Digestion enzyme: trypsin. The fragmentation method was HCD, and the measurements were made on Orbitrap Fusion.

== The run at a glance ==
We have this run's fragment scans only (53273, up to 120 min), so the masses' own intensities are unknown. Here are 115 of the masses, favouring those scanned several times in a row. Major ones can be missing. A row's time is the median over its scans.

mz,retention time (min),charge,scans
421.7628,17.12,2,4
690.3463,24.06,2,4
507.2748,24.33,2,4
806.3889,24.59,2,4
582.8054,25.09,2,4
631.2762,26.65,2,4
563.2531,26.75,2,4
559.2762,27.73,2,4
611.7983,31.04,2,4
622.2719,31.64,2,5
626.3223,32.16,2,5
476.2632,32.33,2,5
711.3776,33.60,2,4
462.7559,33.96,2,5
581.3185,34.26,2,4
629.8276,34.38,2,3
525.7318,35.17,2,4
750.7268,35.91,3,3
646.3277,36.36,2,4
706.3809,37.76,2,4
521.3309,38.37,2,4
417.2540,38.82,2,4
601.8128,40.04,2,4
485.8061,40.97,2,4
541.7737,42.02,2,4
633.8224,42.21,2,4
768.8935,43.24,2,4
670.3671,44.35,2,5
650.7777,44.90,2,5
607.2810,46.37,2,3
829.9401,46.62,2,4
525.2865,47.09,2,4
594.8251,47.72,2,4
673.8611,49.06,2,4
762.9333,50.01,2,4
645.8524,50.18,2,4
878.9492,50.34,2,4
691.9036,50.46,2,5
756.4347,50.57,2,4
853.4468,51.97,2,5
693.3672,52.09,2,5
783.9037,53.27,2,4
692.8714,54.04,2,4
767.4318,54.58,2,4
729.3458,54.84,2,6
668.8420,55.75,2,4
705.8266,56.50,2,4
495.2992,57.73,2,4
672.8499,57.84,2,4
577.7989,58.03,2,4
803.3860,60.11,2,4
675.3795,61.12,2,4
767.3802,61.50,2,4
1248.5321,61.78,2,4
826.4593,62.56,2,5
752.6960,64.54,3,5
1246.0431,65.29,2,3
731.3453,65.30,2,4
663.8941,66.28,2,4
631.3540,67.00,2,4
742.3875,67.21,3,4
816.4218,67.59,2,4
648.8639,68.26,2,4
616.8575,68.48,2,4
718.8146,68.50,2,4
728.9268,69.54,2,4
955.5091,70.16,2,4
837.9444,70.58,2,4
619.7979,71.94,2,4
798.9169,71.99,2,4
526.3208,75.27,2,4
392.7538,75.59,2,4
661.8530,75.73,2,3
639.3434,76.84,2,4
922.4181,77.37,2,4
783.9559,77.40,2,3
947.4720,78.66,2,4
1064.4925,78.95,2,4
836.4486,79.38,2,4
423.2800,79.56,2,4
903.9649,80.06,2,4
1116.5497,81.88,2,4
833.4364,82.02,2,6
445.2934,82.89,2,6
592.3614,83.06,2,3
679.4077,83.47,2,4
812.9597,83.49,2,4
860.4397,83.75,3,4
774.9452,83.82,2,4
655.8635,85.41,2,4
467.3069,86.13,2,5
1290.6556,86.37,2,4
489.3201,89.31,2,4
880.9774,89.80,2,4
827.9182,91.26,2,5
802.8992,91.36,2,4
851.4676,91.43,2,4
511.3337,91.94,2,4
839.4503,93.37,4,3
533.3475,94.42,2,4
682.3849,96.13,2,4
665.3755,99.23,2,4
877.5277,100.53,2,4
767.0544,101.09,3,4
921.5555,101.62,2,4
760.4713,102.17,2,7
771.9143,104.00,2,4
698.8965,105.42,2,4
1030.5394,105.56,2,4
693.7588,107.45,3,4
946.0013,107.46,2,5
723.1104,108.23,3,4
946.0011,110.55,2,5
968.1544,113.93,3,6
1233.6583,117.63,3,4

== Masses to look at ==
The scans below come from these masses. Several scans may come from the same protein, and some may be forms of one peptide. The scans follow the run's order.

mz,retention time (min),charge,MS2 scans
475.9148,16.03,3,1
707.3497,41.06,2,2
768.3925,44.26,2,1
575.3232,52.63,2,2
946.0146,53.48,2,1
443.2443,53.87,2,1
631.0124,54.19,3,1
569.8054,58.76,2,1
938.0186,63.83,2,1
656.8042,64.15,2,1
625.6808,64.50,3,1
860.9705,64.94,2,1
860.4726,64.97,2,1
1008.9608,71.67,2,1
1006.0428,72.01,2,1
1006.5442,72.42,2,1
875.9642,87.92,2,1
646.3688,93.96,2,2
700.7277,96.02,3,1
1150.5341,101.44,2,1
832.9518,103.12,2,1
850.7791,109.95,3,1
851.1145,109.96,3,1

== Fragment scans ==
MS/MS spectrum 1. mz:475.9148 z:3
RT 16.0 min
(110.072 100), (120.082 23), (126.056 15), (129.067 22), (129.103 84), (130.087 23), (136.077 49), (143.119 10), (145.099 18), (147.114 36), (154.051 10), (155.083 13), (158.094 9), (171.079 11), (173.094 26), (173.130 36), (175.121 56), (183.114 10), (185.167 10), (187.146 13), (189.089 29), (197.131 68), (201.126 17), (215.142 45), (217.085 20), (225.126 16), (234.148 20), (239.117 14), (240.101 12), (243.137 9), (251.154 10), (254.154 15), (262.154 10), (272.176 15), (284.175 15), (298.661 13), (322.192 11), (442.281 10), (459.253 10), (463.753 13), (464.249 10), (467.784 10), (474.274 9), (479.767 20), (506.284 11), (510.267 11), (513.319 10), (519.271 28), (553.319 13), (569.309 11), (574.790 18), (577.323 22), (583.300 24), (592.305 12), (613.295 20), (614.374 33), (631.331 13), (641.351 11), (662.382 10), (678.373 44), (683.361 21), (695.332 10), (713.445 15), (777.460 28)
Fragment matches:
y1 +K	147.114
y2 +H	284.175
y5 +HQL	662.382
y7^2 +YT	463.753
y9^2 +EQ	592.305
b2 +EL	243.137
y1-H2O	129.103
y1-NH3	130.087
y8-NH3^2	519.271
y9-H2O^2	583.300
b2-H2O	225.126
a2	215.142
imm. H	110.072
imm. Y	136.077
Proposed sequence: ELEQYTHQLHK
Assignment confidence: 99%

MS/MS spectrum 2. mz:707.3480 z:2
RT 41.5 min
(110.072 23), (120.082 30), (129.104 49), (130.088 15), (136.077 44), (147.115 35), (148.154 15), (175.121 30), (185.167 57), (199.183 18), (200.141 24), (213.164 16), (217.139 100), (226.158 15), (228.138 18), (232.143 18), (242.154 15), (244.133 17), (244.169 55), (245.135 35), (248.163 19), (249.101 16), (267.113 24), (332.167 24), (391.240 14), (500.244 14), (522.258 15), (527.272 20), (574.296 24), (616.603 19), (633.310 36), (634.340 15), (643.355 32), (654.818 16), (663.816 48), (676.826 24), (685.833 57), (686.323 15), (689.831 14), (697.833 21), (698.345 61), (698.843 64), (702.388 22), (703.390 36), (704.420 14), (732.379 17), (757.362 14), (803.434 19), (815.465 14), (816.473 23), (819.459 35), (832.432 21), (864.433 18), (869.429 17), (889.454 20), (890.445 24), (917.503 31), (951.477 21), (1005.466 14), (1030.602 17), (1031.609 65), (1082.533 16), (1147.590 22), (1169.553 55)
Fragment matches:
y1 +K	147.115
y8	864.433
y9 +S	951.477
y11 +SM	1169.553
b2 +MI	245.135
b3 +S	332.167
y1-H2O	129.104
y1-NH3	130.088
y12-NH3^2	633.310
a2	217.139
p-H2O^2	698.345
p-H2O^2 M+1	698.843
Proposed sequence: MISMSSGLETTEK
Assignment confidence: 90%

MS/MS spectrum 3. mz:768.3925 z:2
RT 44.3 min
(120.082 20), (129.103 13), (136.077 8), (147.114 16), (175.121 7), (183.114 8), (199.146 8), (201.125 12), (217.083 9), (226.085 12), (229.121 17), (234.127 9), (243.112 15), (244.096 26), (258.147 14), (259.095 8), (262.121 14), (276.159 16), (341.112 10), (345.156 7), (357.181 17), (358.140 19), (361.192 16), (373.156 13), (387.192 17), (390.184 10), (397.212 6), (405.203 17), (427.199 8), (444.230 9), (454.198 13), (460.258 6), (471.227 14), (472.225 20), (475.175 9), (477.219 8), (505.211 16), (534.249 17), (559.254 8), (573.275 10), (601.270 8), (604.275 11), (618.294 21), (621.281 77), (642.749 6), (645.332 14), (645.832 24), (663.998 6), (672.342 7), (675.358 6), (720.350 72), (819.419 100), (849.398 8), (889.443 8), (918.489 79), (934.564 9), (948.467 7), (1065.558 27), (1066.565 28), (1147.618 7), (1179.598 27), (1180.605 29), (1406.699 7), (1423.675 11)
Fragment matches:
y1 +K	147.114
y2 +E	276.159
y3 +E	405.203
y4 +E	534.249
y5 +S	621.281
y6 +V	720.350
y7 +V	819.419
y8 +V	918.489
y9 +F	1065.558
y10 +N	1179.598
b2 +ID	229.121
b3 +Q	357.181
b4 +N	471.227
b5 +F	618.294
y1-H2O	129.103
y2-H2O	258.147
y3-H2O	387.192
y11-H2O^2	645.332
b4-NH3	454.198
b5-NH3	601.270
a2	201.125
int. VV	199.146
int. SE	217.083
int. NF-CO	234.127
int. QN	243.112
int. DQ	244.096
int. EE	259.095
int. NF	262.121
int. DQN	358.140
int. NFV	361.192
int. QNF	390.184
int. NFVV	460.258
int. SEEE	475.175
int. DQNF	505.211
imm. F	120.082
y9 M+1	1066.565
y10 M+1	1180.605
Proposed sequence: IDQNFVVVSEEEK
Assignment confidence: 99%

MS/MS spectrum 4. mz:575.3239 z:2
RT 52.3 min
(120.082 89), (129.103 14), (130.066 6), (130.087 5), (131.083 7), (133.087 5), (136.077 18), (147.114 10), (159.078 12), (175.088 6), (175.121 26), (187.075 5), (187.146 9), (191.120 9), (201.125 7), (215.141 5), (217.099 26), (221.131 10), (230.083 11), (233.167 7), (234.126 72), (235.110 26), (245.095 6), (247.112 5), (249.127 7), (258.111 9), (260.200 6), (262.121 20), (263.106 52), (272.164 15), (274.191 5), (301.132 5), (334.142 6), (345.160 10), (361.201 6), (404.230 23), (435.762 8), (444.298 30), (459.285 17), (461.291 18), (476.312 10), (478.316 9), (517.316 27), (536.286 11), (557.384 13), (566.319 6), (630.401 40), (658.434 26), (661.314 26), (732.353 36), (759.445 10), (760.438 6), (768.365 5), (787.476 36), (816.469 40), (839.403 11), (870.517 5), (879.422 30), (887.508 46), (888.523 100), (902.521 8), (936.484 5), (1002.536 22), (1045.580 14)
Fragment matches:
y1 +R	175.121
y2 +V	274.191
y4 +GI	444.298
y5 +I	557.384
y6 +T	658.434
y7 +E	787.476
y8 +T	888.523
b2 +NF	262.121
y8-H2O	870.517
y8-H2O^2	435.762
b2-NH3	245.095
b3-H2O	345.160
a2	234.126
p-H2O^2	566.319
int. TIG	272.164
imm. F	120.082
Proposed sequence: NFTETIGIVR
Assignment confidence: 99%
Likely also present: FDAGELITQR, charge 2, m/z 575.31; its peaks: b2 263.106, b3 334.142, y3 404.230, y4 517.316, y5 630.401, y6 759.445, y7 816.469, y8 887.508, y9 1002.536

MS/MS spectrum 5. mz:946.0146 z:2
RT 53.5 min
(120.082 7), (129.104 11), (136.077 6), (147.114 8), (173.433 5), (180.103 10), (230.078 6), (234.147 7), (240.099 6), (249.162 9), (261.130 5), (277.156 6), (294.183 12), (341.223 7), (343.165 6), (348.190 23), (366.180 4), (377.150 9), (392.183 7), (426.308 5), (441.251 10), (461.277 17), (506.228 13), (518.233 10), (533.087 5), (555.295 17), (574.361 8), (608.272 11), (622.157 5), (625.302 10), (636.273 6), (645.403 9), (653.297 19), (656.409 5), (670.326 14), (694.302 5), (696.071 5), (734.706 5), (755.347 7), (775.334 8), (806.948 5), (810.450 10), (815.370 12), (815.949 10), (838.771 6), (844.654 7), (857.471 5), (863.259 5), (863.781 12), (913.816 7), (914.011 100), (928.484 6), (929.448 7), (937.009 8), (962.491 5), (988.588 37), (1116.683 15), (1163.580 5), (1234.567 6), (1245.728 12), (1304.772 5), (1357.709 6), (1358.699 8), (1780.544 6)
Fragment matches:
y1 +K	147.114
y2 +S	234.147
y4 +GG	348.190
y5 +L	461.277
y6 +I	574.361
y7 +A	645.403
y10 +PFV	988.588
y11 +K	1116.683
y12 +E	1245.728
y15^2 +EQQ	815.949
b2 +LM[+15.9949]	261.130
b4 +EQ	518.233
b6 +QE	775.334
y1-H2O	129.104
y15-H2O^2	806.948
p-CH4SO^2	914.011
p-H2O^2	937.009
int. ILGG	341.223
imm. F	120.082
Proposed sequence: LM[+15.9949]EQQEKPFVAILGGSK
Assignment confidence: 99%

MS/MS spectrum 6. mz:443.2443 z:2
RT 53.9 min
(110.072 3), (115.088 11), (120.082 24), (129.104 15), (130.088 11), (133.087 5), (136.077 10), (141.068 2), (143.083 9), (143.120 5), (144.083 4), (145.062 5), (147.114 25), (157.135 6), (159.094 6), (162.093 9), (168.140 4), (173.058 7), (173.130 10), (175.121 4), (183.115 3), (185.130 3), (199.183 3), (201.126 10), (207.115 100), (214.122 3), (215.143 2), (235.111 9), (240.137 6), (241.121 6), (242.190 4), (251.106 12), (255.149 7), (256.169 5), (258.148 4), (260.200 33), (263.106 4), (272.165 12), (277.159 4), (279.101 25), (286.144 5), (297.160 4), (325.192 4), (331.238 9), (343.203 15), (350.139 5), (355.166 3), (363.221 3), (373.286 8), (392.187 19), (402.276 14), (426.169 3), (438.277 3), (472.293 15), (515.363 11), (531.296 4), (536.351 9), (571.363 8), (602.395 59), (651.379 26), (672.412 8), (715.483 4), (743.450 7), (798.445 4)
Fragment matches:
y1 +K	147.114
y2 +L	260.200
y3 +L	373.286
y4 +Y	536.351
y5 +D	651.379
y6 +F	798.445
b2 +SF	235.111
b3 +D	350.139
y1-H2O	129.104
y1-NH3	130.088
y2-H2O	242.190
a2	207.115
int. DYL	392.187
int. FDY	426.169
imm. F	120.082
imm. Y	136.077
Proposed sequence: SFDYLLK
Assignment confidence: 99%

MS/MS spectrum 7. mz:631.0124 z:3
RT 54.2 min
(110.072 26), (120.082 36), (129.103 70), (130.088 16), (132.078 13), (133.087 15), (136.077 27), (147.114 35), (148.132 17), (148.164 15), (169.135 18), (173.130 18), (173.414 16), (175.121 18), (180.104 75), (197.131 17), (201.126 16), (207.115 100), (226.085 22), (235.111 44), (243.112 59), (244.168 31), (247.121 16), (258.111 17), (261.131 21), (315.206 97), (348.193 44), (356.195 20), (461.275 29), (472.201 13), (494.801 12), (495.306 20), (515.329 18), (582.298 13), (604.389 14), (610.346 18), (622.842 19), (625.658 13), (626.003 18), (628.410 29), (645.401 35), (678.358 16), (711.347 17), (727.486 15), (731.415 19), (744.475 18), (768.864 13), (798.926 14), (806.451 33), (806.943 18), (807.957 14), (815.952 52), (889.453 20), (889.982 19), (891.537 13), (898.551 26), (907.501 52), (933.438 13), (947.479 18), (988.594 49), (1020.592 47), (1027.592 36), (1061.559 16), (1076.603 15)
Same neutral mass as scan 5, in a different charge state. The peaks in common include that scan's b2, y1, y4, y5, y7, y10 and y15^2.
Fragment matches:
y1 +K	147.114
y4 +GGS	348.193
y5 +L	461.275
y7 +AI	645.401
y8 +V	744.475
y9 +F	891.537
y10 +P	988.594
y10^2	494.801
y15^2	815.952
b2 +LM[+15.9949]	261.131
y1-H2O	129.103
y1-NH3	130.088
y15-H2O^2	806.943
b2-CH4SO	197.131
b5-CH4SO	582.298
imm. F	120.082
Proposed sequence: LM[+15.9949]EQQEKPFVAILGGSK
Assignment confidence: 99%
Likely also present: SFEGNVLSIPAK, charge 2, m/z 631.35; its peaks: b2 235.111, y3 315.206, y6 628.410, y9 898.551, y10 1027.592

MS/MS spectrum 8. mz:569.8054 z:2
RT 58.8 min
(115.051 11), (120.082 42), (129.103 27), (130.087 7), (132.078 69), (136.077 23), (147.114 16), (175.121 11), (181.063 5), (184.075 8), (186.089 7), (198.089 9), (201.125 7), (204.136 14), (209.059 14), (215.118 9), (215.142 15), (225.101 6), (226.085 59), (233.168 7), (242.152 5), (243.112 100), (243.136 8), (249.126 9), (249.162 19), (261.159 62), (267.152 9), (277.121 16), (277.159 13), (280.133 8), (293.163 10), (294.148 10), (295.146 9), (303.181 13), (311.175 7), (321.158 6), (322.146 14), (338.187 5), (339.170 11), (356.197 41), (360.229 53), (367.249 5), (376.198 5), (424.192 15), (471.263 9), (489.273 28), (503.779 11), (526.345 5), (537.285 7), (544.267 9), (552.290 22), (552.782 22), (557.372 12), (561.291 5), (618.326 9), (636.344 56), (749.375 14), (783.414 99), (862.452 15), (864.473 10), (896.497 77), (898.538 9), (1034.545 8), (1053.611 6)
Fragment matches:
y1 +K	147.114
y2 +G	204.136
y3 +G	261.159
y4 +V	360.229
y5 +E	489.273
y6 +F	636.344
y7 +F	783.414
y8 +L	896.497
b2 +NQ	243.112
b3 +L	356.197
y1-H2O	129.103
y1-NH3	130.087
y5-H2O	471.263
y6-H2O	618.326
y9-H2O^2	503.779
b2-H2O	225.101
b2-NH3	226.085
b3-H2O	338.187
b3-NH3	339.170
a2	215.118
p-NH3^2	561.291
int. GG	115.051
int. QL	242.152
int. FE-CO	249.126
int. FF-CO	267.152
int. FE	277.121
int. FF	295.146
int. FFE	424.192
imm. F	120.082
Proposed sequence: NQLFFEVGGK
Assignment confidence: 99%

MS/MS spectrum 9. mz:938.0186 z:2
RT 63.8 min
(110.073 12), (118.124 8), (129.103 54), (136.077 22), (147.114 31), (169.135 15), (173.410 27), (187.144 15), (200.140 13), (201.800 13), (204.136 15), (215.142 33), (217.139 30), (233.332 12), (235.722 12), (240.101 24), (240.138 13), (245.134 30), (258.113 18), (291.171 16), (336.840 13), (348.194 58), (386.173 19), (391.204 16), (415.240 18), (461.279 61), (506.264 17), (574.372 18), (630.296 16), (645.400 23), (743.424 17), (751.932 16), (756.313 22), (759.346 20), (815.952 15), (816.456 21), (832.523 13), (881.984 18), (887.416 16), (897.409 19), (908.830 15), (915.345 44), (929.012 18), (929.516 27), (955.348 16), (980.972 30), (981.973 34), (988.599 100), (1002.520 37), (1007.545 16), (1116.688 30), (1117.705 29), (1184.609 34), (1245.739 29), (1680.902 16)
Compared with scan 5, this peptide measures about 15.99 Da lighter. The peaks in common include scan 5's y4, y5, y6, y7, y10, y11, y12 and y15^2. Moved by the same mass: that scan's b2 to 245.134, b6 to 759.346.
Fragment matches:
y1 +K	147.114
y3 +GS	291.171
y4 +G	348.194
y5 +L	461.279
y6 +I	574.372
y7 +A	645.400
y10 +PFV	988.599
y11 +K	1116.688
y12 +E	1245.739
y15^2 +EQQ	815.952
b2 +LM	245.134
b5 +EQQ	630.296
b6 +E	759.346
b7 +K	887.416
y1-H2O	129.103
a2	217.139
p-H2O^2	929.012
p-NH3^2	929.516
int. EQQ	386.173
int. PFVA	415.240
y15^2 M+1	816.456
Proposed sequence: LMEQQEKPFVAILGGSK
Assignment confidence: 99%

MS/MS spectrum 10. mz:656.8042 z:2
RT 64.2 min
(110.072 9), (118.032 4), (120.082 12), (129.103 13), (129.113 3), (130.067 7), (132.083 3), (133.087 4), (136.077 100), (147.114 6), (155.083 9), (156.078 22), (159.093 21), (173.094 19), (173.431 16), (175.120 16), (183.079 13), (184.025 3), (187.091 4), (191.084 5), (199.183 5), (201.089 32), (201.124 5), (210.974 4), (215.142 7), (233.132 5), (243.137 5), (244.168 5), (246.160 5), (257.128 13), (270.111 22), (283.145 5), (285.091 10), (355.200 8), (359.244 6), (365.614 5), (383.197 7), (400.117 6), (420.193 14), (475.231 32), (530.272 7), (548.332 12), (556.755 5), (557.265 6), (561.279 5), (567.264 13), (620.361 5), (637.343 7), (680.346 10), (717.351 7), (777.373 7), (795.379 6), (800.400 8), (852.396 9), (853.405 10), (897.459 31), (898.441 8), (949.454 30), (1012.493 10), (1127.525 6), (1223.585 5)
Fragment matches:
y1 +H	156.078
y2 +T	257.128
y3 +Y	420.193
y4 +F	567.264
y5 +I	680.346
y6 +D	795.379
y7 +G	852.396
y8 +P	949.454
y8^2	475.231
y9^2 +Y	556.755
b2 +EA	201.089
y6-H2O	777.373
b2-H2O	183.079
a2	173.094
int. PG	155.083
int. PGD	270.111
int. PGDI	383.197
imm. H	110.072
imm. F	120.082
imm. Y	136.077
Proposed sequence: EAYPGDIFYTH
Assignment confidence: 99%

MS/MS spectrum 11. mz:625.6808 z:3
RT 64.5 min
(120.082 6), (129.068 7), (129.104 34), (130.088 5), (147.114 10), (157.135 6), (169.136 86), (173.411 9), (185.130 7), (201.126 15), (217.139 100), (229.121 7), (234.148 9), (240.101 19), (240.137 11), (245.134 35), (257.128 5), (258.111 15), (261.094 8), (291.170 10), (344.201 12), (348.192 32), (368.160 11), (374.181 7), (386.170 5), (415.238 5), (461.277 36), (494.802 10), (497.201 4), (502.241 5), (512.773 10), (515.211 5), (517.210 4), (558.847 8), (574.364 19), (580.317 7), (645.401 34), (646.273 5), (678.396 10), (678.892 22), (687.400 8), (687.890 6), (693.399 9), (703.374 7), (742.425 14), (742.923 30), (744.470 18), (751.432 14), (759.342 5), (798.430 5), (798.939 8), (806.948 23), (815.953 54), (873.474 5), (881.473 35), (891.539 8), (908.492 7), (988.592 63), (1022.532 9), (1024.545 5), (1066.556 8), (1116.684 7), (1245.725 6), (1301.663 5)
The same neutral mass as scan 9, at another charge. Recurring here: scan 9's y4, y5, y6, y7, y10, y11, y12 and y15^2.
Fragment matches:
y1 +K	147.114
y2 +S	234.148
y3 +G	291.170
y4 +G	348.192
y5 +L	461.277
y6 +I	574.364
y7 +A	645.401
y8 +V	744.470
y9 +F	891.539
y10 +P	988.592
y10^2	494.802
y11 +K	1116.684
y11^2	558.847
y12 +E	1245.725
y13^2 +Q	687.400
y14^2 +Q	751.432
y15^2 +E	815.953
y16^2 +M	881.473
b2 +LM	245.134
b3 +E	374.181
b4 +Q	502.241
b6 +QE	759.342
b11	1301.663
y1-H2O	129.104
y1-NH3	130.088
y13-H2O^2	678.396
y13-NH3^2	678.892
y14-H2O^2	742.425
y14-NH3^2	742.923
y15-H2O^2	806.948
a2	217.139
int. AI-CO	157.135
int. AI	185.130
int. EQ-H2O	240.101
int. QQ	257.128
int. EQ	258.111
int. ME	261.094
int. PFV	344.201
int. EQQ-H2O	368.160
int. EQQ	386.170
int. PFVA	415.238
int. MEQQ	517.210
imm. F	120.082
Proposed sequence: LMEQQEKPFVAILGGSK
Assignment confidence: 99%

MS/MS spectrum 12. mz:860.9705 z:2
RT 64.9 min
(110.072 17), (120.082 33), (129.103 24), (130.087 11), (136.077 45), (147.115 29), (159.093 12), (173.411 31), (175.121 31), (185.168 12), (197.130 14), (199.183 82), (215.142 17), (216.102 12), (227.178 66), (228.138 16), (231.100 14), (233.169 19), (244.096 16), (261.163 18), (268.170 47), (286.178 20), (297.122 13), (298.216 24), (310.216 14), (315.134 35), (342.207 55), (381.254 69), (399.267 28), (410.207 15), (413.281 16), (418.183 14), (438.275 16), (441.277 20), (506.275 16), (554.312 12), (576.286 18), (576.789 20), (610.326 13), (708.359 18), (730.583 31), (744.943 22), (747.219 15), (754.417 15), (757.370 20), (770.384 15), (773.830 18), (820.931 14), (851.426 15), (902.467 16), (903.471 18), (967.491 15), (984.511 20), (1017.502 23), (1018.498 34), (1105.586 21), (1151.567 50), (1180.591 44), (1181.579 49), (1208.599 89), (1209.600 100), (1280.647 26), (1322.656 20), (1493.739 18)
Fragment matches:
y1 +K	147.115
y8	967.491
y10 +PS	1151.567
y10^2	576.286
y11 +G	1208.599
y14 +ATI	1493.739
b2 +LI	227.178
b3 +A	298.216
b4 +T	399.267
y1-H2O	129.103
y1-NH3	130.087
b4-H2O	381.254
a2	199.183
int. IGP	268.170
int. IAT	286.178
int. EVL	342.207
imm. Y	136.077
y10^2 M+1	576.789
y11 M+1	1209.600
Proposed sequence: LIATIGPSSDNYEVLK isolated at M+1
Assignment confidence: 90%

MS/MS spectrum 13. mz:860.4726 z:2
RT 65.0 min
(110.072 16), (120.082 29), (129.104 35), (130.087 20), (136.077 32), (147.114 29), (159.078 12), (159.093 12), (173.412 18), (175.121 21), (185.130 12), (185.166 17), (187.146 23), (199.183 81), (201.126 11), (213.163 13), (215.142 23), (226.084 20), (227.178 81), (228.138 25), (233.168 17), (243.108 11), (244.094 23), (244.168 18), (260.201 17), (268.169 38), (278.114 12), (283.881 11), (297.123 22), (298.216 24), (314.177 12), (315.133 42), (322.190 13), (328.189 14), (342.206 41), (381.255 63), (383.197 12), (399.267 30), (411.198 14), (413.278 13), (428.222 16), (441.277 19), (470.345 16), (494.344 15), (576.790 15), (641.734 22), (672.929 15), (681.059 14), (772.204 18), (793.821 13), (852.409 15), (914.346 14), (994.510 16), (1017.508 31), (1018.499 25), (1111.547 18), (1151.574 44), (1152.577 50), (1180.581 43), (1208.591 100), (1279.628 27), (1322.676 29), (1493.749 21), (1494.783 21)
Fragment matches:
y1 +K	147.114
y2 +L	260.201
y10	1151.574
y11 +G	1208.591
y14 +ATI	1493.749
b2 +LI	227.178
b3 +A	298.216
b4 +T	399.267
y1-H2O	129.104
y1-NH3	130.087
b4-H2O	381.255
b5-H2O	494.344
a2	199.183
int. IGP	268.169
int. EVL	342.206
imm. Y	136.077
y10 M+1	1152.577
Proposed sequence: LIATIGPSSDNYEVLK
Assignment confidence: 90%

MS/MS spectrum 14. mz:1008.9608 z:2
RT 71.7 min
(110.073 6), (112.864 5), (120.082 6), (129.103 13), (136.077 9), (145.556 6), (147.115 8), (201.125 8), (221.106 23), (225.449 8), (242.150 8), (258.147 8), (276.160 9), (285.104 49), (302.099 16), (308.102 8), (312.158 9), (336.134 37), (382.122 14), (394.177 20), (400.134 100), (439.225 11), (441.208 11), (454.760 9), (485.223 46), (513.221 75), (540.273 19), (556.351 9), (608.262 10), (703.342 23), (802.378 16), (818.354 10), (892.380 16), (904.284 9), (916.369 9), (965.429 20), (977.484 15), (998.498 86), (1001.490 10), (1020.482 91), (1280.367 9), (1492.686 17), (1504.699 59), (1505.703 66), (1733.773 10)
Fragment matches:
y1 +K	147.115
y2 +E	276.160
y3 +Y	439.225
y4 +T	540.273
y5 +Y	703.342
y6 +D	818.354
y7 +F	965.429
y12	1504.699
b2 +M[+15.9949]H	285.104
b3 +D	400.134
b4 +I	513.221
y1-H2O	129.103
y2-H2O	258.147
b2-CH4SO	221.106
b3-CH4SO	336.134
b3-H2O	382.122
a4	485.223
int. PVD	312.158
imm. H	110.073
imm. F	120.082
imm. Y	136.077
y12 M+1	1505.703
Proposed sequence: M[+15.9949]HDIPVDEVFDYTYEK
Assignment confidence: 99%

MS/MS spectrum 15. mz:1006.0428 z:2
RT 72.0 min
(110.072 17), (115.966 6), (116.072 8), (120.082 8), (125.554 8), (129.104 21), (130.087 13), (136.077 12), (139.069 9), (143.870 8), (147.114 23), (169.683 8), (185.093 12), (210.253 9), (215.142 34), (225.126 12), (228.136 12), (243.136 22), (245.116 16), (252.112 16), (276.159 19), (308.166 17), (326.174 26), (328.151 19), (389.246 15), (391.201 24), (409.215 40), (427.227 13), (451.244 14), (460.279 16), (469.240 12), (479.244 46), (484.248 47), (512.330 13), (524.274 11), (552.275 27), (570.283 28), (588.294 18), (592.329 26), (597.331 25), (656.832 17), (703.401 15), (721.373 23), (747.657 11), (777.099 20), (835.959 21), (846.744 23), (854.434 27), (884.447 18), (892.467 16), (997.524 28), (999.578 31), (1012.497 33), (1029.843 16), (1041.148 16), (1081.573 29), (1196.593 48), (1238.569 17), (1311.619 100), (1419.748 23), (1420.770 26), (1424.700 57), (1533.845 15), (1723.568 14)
Fragment matches:
y1 +K	147.114
y2 +E	276.159
y3 +L	389.246
y4 +A	460.279
y9	999.578
y12 +EYQ	1419.748
y15^2 +NHI	892.467
b2 +NI	228.136
b4 +NH	479.244
b5 +I	592.329
b6 +E	721.373
b7 +Y	884.447
b8 +Q	1012.497
y1-H2O	129.104
y1-NH3	130.087
a4	451.244
p-NH3^2	997.524
imm. H	110.072
imm. Y	136.077
Proposed sequence: NINHIEYQPLSLEALEK
Assignment confidence: 99%

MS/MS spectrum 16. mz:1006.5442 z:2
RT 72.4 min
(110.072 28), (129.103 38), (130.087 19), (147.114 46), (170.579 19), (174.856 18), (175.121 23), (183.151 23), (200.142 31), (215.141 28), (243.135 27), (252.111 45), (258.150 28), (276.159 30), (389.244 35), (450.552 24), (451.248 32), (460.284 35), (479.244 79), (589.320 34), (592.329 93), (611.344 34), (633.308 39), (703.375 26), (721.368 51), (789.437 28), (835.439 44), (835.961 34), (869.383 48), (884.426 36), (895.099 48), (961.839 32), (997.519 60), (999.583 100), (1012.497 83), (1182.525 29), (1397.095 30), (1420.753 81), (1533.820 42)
Fragment matches:
y1 +K	147.114
y2 +E	276.159
y3 +L	389.244
y4 +A	460.284
y5 +E	589.320
y7 +SL	789.437
y9 +PL	999.583
y14^2	835.439
b4	479.244
b5 +I	592.329
b6 +E	721.368
b7 +Y	884.426
b8 +Q	1012.497
y1-H2O	129.103
y1-NH3	130.087
y2-H2O	258.150
b12-NH3^2	703.375
a2	200.142
a4	451.248
p-NH3^2	997.519
int. IE-CO	215.141
int. IE	243.135
int. NH	252.111
int. PLSLEA	611.344
imm. H	110.072
Proposed sequence: NINHIEYQPLSLEALEK isolated at M+1
Assignment confidence: 99%

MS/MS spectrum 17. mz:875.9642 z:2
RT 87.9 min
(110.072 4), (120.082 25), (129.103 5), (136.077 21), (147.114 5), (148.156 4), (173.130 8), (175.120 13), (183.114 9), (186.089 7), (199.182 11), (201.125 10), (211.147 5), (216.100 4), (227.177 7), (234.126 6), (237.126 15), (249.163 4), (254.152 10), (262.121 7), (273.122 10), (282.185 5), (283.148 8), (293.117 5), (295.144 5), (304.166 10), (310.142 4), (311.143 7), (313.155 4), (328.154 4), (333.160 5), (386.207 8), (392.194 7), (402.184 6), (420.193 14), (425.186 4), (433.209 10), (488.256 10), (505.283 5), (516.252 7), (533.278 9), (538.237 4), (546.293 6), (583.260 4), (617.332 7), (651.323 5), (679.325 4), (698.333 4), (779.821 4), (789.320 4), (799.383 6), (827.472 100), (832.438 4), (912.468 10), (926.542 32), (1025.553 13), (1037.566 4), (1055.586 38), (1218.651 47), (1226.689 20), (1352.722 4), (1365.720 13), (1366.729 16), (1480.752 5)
Fragment matches:
y1 +R	175.120
y2 +E	304.166
y3 +E	433.209
y4 +I	546.293
y5 +A	617.332
y7 +PL	827.472
y8 +V	926.542
y9 +E	1055.586
y10 +Y	1218.651
y11 +F	1365.720
b2 +IS	201.125
b4 +AN	386.207
b5 +F	533.278
y9-H2O	1037.566
b2-H2O	183.114
b3-H2O	254.152
b5-NH3	516.252
a2	173.130
a5	505.283
int. AN	186.089
int. PL	211.147
int. NF-CO	234.126
int. NF	262.121
int. SAN	273.122
int. PLA	282.185
int. FY-CO	283.148
int. YE	293.117
int. FY	311.143
int. ANF	333.160
int. SANF	420.193
int. NFY	425.186
imm. F	120.082
imm. Y	136.077
y11 M+1	1366.729
Proposed sequence: ISANFYEVPLAIEER
Assignment confidence: 99%

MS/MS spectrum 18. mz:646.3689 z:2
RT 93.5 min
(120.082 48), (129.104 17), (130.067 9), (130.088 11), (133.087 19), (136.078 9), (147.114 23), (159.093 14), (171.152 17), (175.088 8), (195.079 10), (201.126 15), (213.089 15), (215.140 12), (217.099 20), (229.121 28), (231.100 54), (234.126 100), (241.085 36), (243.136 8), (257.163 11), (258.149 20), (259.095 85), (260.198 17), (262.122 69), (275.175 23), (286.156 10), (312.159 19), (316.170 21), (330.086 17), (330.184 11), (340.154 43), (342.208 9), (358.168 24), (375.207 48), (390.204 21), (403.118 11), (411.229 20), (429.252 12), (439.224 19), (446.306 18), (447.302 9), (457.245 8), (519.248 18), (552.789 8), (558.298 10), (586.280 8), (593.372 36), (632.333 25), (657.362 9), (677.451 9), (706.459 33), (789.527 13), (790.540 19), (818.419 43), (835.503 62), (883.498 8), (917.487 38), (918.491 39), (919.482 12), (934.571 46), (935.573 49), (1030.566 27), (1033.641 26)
Fragment matches:
y1 +K	147.114
y2 +L	260.198
y4 +SV	446.306
y5 +F	593.372
y6 +I	706.459
y7 +E	835.503
y8 +V	934.571
y9 +V	1033.641
b2 +EE	259.095
b3 +V	358.168
b5 +VE	586.280
y1-H2O	129.104
y1-NH3	130.088
b2-H2O	241.085
b3-H2O	340.154
b4-H2O	439.224
a2	231.100
int. VEI	342.208
imm. F	120.082
y8 M+1	935.573
Proposed sequence: EEVVEIFSVLK
Assignment confidence: 99%
Likely also present: NFIVWLEDQK, charge 2, m/z 646.35; its peaks: b2 262.122, y2 275.175, b3 375.207, y3 390.204, y4 519.248, y5 632.333, y6 818.419, y7 917.487, y8 1030.566

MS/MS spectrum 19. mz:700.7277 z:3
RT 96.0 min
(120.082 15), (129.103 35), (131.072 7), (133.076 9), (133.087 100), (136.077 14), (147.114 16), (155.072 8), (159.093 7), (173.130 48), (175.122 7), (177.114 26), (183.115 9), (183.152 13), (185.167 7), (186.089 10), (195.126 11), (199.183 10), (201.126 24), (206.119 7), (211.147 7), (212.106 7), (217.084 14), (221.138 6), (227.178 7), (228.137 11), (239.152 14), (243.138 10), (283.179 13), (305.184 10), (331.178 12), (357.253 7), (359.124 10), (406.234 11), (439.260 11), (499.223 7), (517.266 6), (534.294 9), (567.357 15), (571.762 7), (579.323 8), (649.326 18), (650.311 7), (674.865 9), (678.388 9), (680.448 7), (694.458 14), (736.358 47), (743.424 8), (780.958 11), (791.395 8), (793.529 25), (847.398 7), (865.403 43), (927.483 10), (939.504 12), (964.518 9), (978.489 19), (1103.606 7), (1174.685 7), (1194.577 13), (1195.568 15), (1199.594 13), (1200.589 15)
Fragment matches:
y1 +K	147.114
y3 +GT	305.184
y4 +T	406.234
y5 +Q	534.294
y6 +D	649.326
y7 +S	736.358
y8 +E	865.403
y9 +L	978.489
y11 +SE	1194.577
b2 +IL	227.178
b6	694.458
b7 +V	793.529
y1-H2O	129.103
y5-NH3	517.266
y8-H2O	847.398
a2	199.183
int. PLEV	439.260
Proposed sequence: ILKPLEVISELESDQTGTK
Assignment confidence: 99%

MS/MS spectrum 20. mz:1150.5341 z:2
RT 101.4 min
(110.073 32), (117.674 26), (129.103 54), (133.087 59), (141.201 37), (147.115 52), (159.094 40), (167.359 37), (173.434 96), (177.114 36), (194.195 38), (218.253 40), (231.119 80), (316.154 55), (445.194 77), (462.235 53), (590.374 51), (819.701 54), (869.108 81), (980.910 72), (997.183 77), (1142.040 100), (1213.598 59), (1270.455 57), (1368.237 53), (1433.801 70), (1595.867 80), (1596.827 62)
Fragment matches:
y1 +K	147.115
y3 +WE	462.235
b2 +VM	231.119
y1-H2O	129.103
imm. H	110.073
imm. W	159.094
Proposed sequence: VMLFNHEVQDFDFTDWEK
Assignment confidence: 60%

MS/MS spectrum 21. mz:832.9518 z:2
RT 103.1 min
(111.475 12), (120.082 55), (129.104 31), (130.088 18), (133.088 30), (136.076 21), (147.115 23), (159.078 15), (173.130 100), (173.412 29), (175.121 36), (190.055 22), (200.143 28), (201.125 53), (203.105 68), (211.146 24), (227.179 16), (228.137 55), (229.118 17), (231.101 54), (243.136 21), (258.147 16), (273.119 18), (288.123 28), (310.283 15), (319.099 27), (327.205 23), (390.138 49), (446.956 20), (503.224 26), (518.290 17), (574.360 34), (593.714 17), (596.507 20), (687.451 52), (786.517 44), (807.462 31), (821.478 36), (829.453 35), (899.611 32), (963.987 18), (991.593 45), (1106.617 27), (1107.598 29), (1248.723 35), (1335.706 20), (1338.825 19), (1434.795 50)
Fragment matches:
y1 +K	147.115
y5	574.360
y6 +L	687.451
y7 +V	786.517
y8 +L	899.611
y11 +SDF	1248.723
y13 +GE	1434.795
b2 +TE	231.101
b3 +G	288.123
y1-H2O	129.104
y1-NH3	130.088
a2	203.105
int. VLN	327.205
imm. F	120.082
Proposed sequence: TEGESDFLVLNSLLK
Assignment confidence: 99%

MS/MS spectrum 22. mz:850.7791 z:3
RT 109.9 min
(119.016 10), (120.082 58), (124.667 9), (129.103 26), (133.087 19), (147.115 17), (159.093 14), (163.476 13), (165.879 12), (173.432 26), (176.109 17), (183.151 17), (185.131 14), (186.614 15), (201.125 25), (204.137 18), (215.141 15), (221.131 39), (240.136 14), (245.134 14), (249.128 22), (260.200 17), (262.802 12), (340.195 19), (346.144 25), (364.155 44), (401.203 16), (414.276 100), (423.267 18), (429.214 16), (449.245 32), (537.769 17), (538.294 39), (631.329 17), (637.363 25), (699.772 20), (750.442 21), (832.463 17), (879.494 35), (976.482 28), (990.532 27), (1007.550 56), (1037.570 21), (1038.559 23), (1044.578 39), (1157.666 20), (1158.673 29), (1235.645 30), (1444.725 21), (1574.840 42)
Fragment matches:
y1 +K	147.115
y2 +L	260.200
y3 +Y	423.267
y4 +D	538.294
y5 +V	637.363
y6 +L	750.442
y7 +E	879.494
y8 +Q	1007.550
y10 +EV	1235.645
y13 +PIE	1574.840
y18^2	1037.570
b2 +FT	249.128
b3 +D	364.155
b9	976.482
b13	1444.725
y1-H2O	129.103
y8-NH3	990.532
b3-H2O	346.144
a2	221.131
int. IA	185.131
int. GNKE	429.214
imm. F	120.082
Proposed sequence: FTDIAGNKEPIEEVQELVDYLK
Assignment confidence: 99%

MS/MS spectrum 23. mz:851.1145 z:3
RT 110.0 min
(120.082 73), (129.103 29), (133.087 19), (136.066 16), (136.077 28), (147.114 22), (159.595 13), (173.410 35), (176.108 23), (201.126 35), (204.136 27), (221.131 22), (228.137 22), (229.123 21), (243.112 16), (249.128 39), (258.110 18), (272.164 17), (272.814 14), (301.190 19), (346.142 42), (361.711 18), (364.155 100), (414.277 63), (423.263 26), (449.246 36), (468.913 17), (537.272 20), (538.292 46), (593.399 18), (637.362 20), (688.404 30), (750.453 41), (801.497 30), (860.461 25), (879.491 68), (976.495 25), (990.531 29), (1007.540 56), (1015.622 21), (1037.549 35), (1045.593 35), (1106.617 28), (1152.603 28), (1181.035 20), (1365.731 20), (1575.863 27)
Fragment matches:
y1 +K	147.114
y3 +YL	423.263
y4 +D	538.292
y5 +V	637.362
y6 +L	750.453
y7 +E	879.491
y8 +Q	1007.540
y9 +V	1106.617
y18^2	1037.549
b2 +FT	249.128
b3 +D	364.155
b9	976.495
b10^2 +P	537.272
y1-H2O	129.103
y8-NH3	990.531
b3-H2O	346.142
a2	221.131
int. VQ	228.137
int. AGN	243.112
int. QE	258.110
imm. F	120.082
imm. Y	136.077
Proposed sequence: FTDIAGNKEPIEEVQELVDYLK isolated at M+1
Assignment confidence: 99%

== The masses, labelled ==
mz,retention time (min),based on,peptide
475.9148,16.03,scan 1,ELEQYTHQLHK
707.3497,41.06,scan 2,MISMSSGLETTEK
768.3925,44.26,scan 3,IDQNFVVVSEEEK
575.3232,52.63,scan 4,NFTETIGIVR
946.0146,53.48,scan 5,LM[+15.9949]EQQEKPFVAILGGSK
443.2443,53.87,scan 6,SFDYLLK
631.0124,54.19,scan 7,LM[+15.9949]EQQEKPFVAILGGSK
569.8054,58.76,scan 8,NQLFFEVGGK
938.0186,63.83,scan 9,LMEQQEKPFVAILGGSK
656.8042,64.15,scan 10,EAYPGDIFYTH
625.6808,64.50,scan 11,LMEQQEKPFVAILGGSK
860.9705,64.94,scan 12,LIATIGPSSDNYEVLK isolated at M+1
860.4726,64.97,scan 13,LIATIGPSSDNYEVLK
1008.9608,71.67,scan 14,M[+15.9949]HDIPVDEVFDYTYEK
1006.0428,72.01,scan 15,NINHIEYQPLSLEALEK
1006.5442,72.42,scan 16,NINHIEYQPLSLEALEK isolated at M+1
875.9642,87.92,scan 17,ISANFYEVPLAIEER
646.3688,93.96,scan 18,EEVVEIFSVLK
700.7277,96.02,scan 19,ILKPLEVISELESDQTGTK
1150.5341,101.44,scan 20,VMLFNHEVQDFDFTDWEK (uncertain)
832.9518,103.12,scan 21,TEGESDFLVLNSLLK
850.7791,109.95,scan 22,FTDIAGNKEPIEEVQELVDYLK
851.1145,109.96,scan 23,FTDIAGNKEPIEEVQELVDYLK isolated at M+1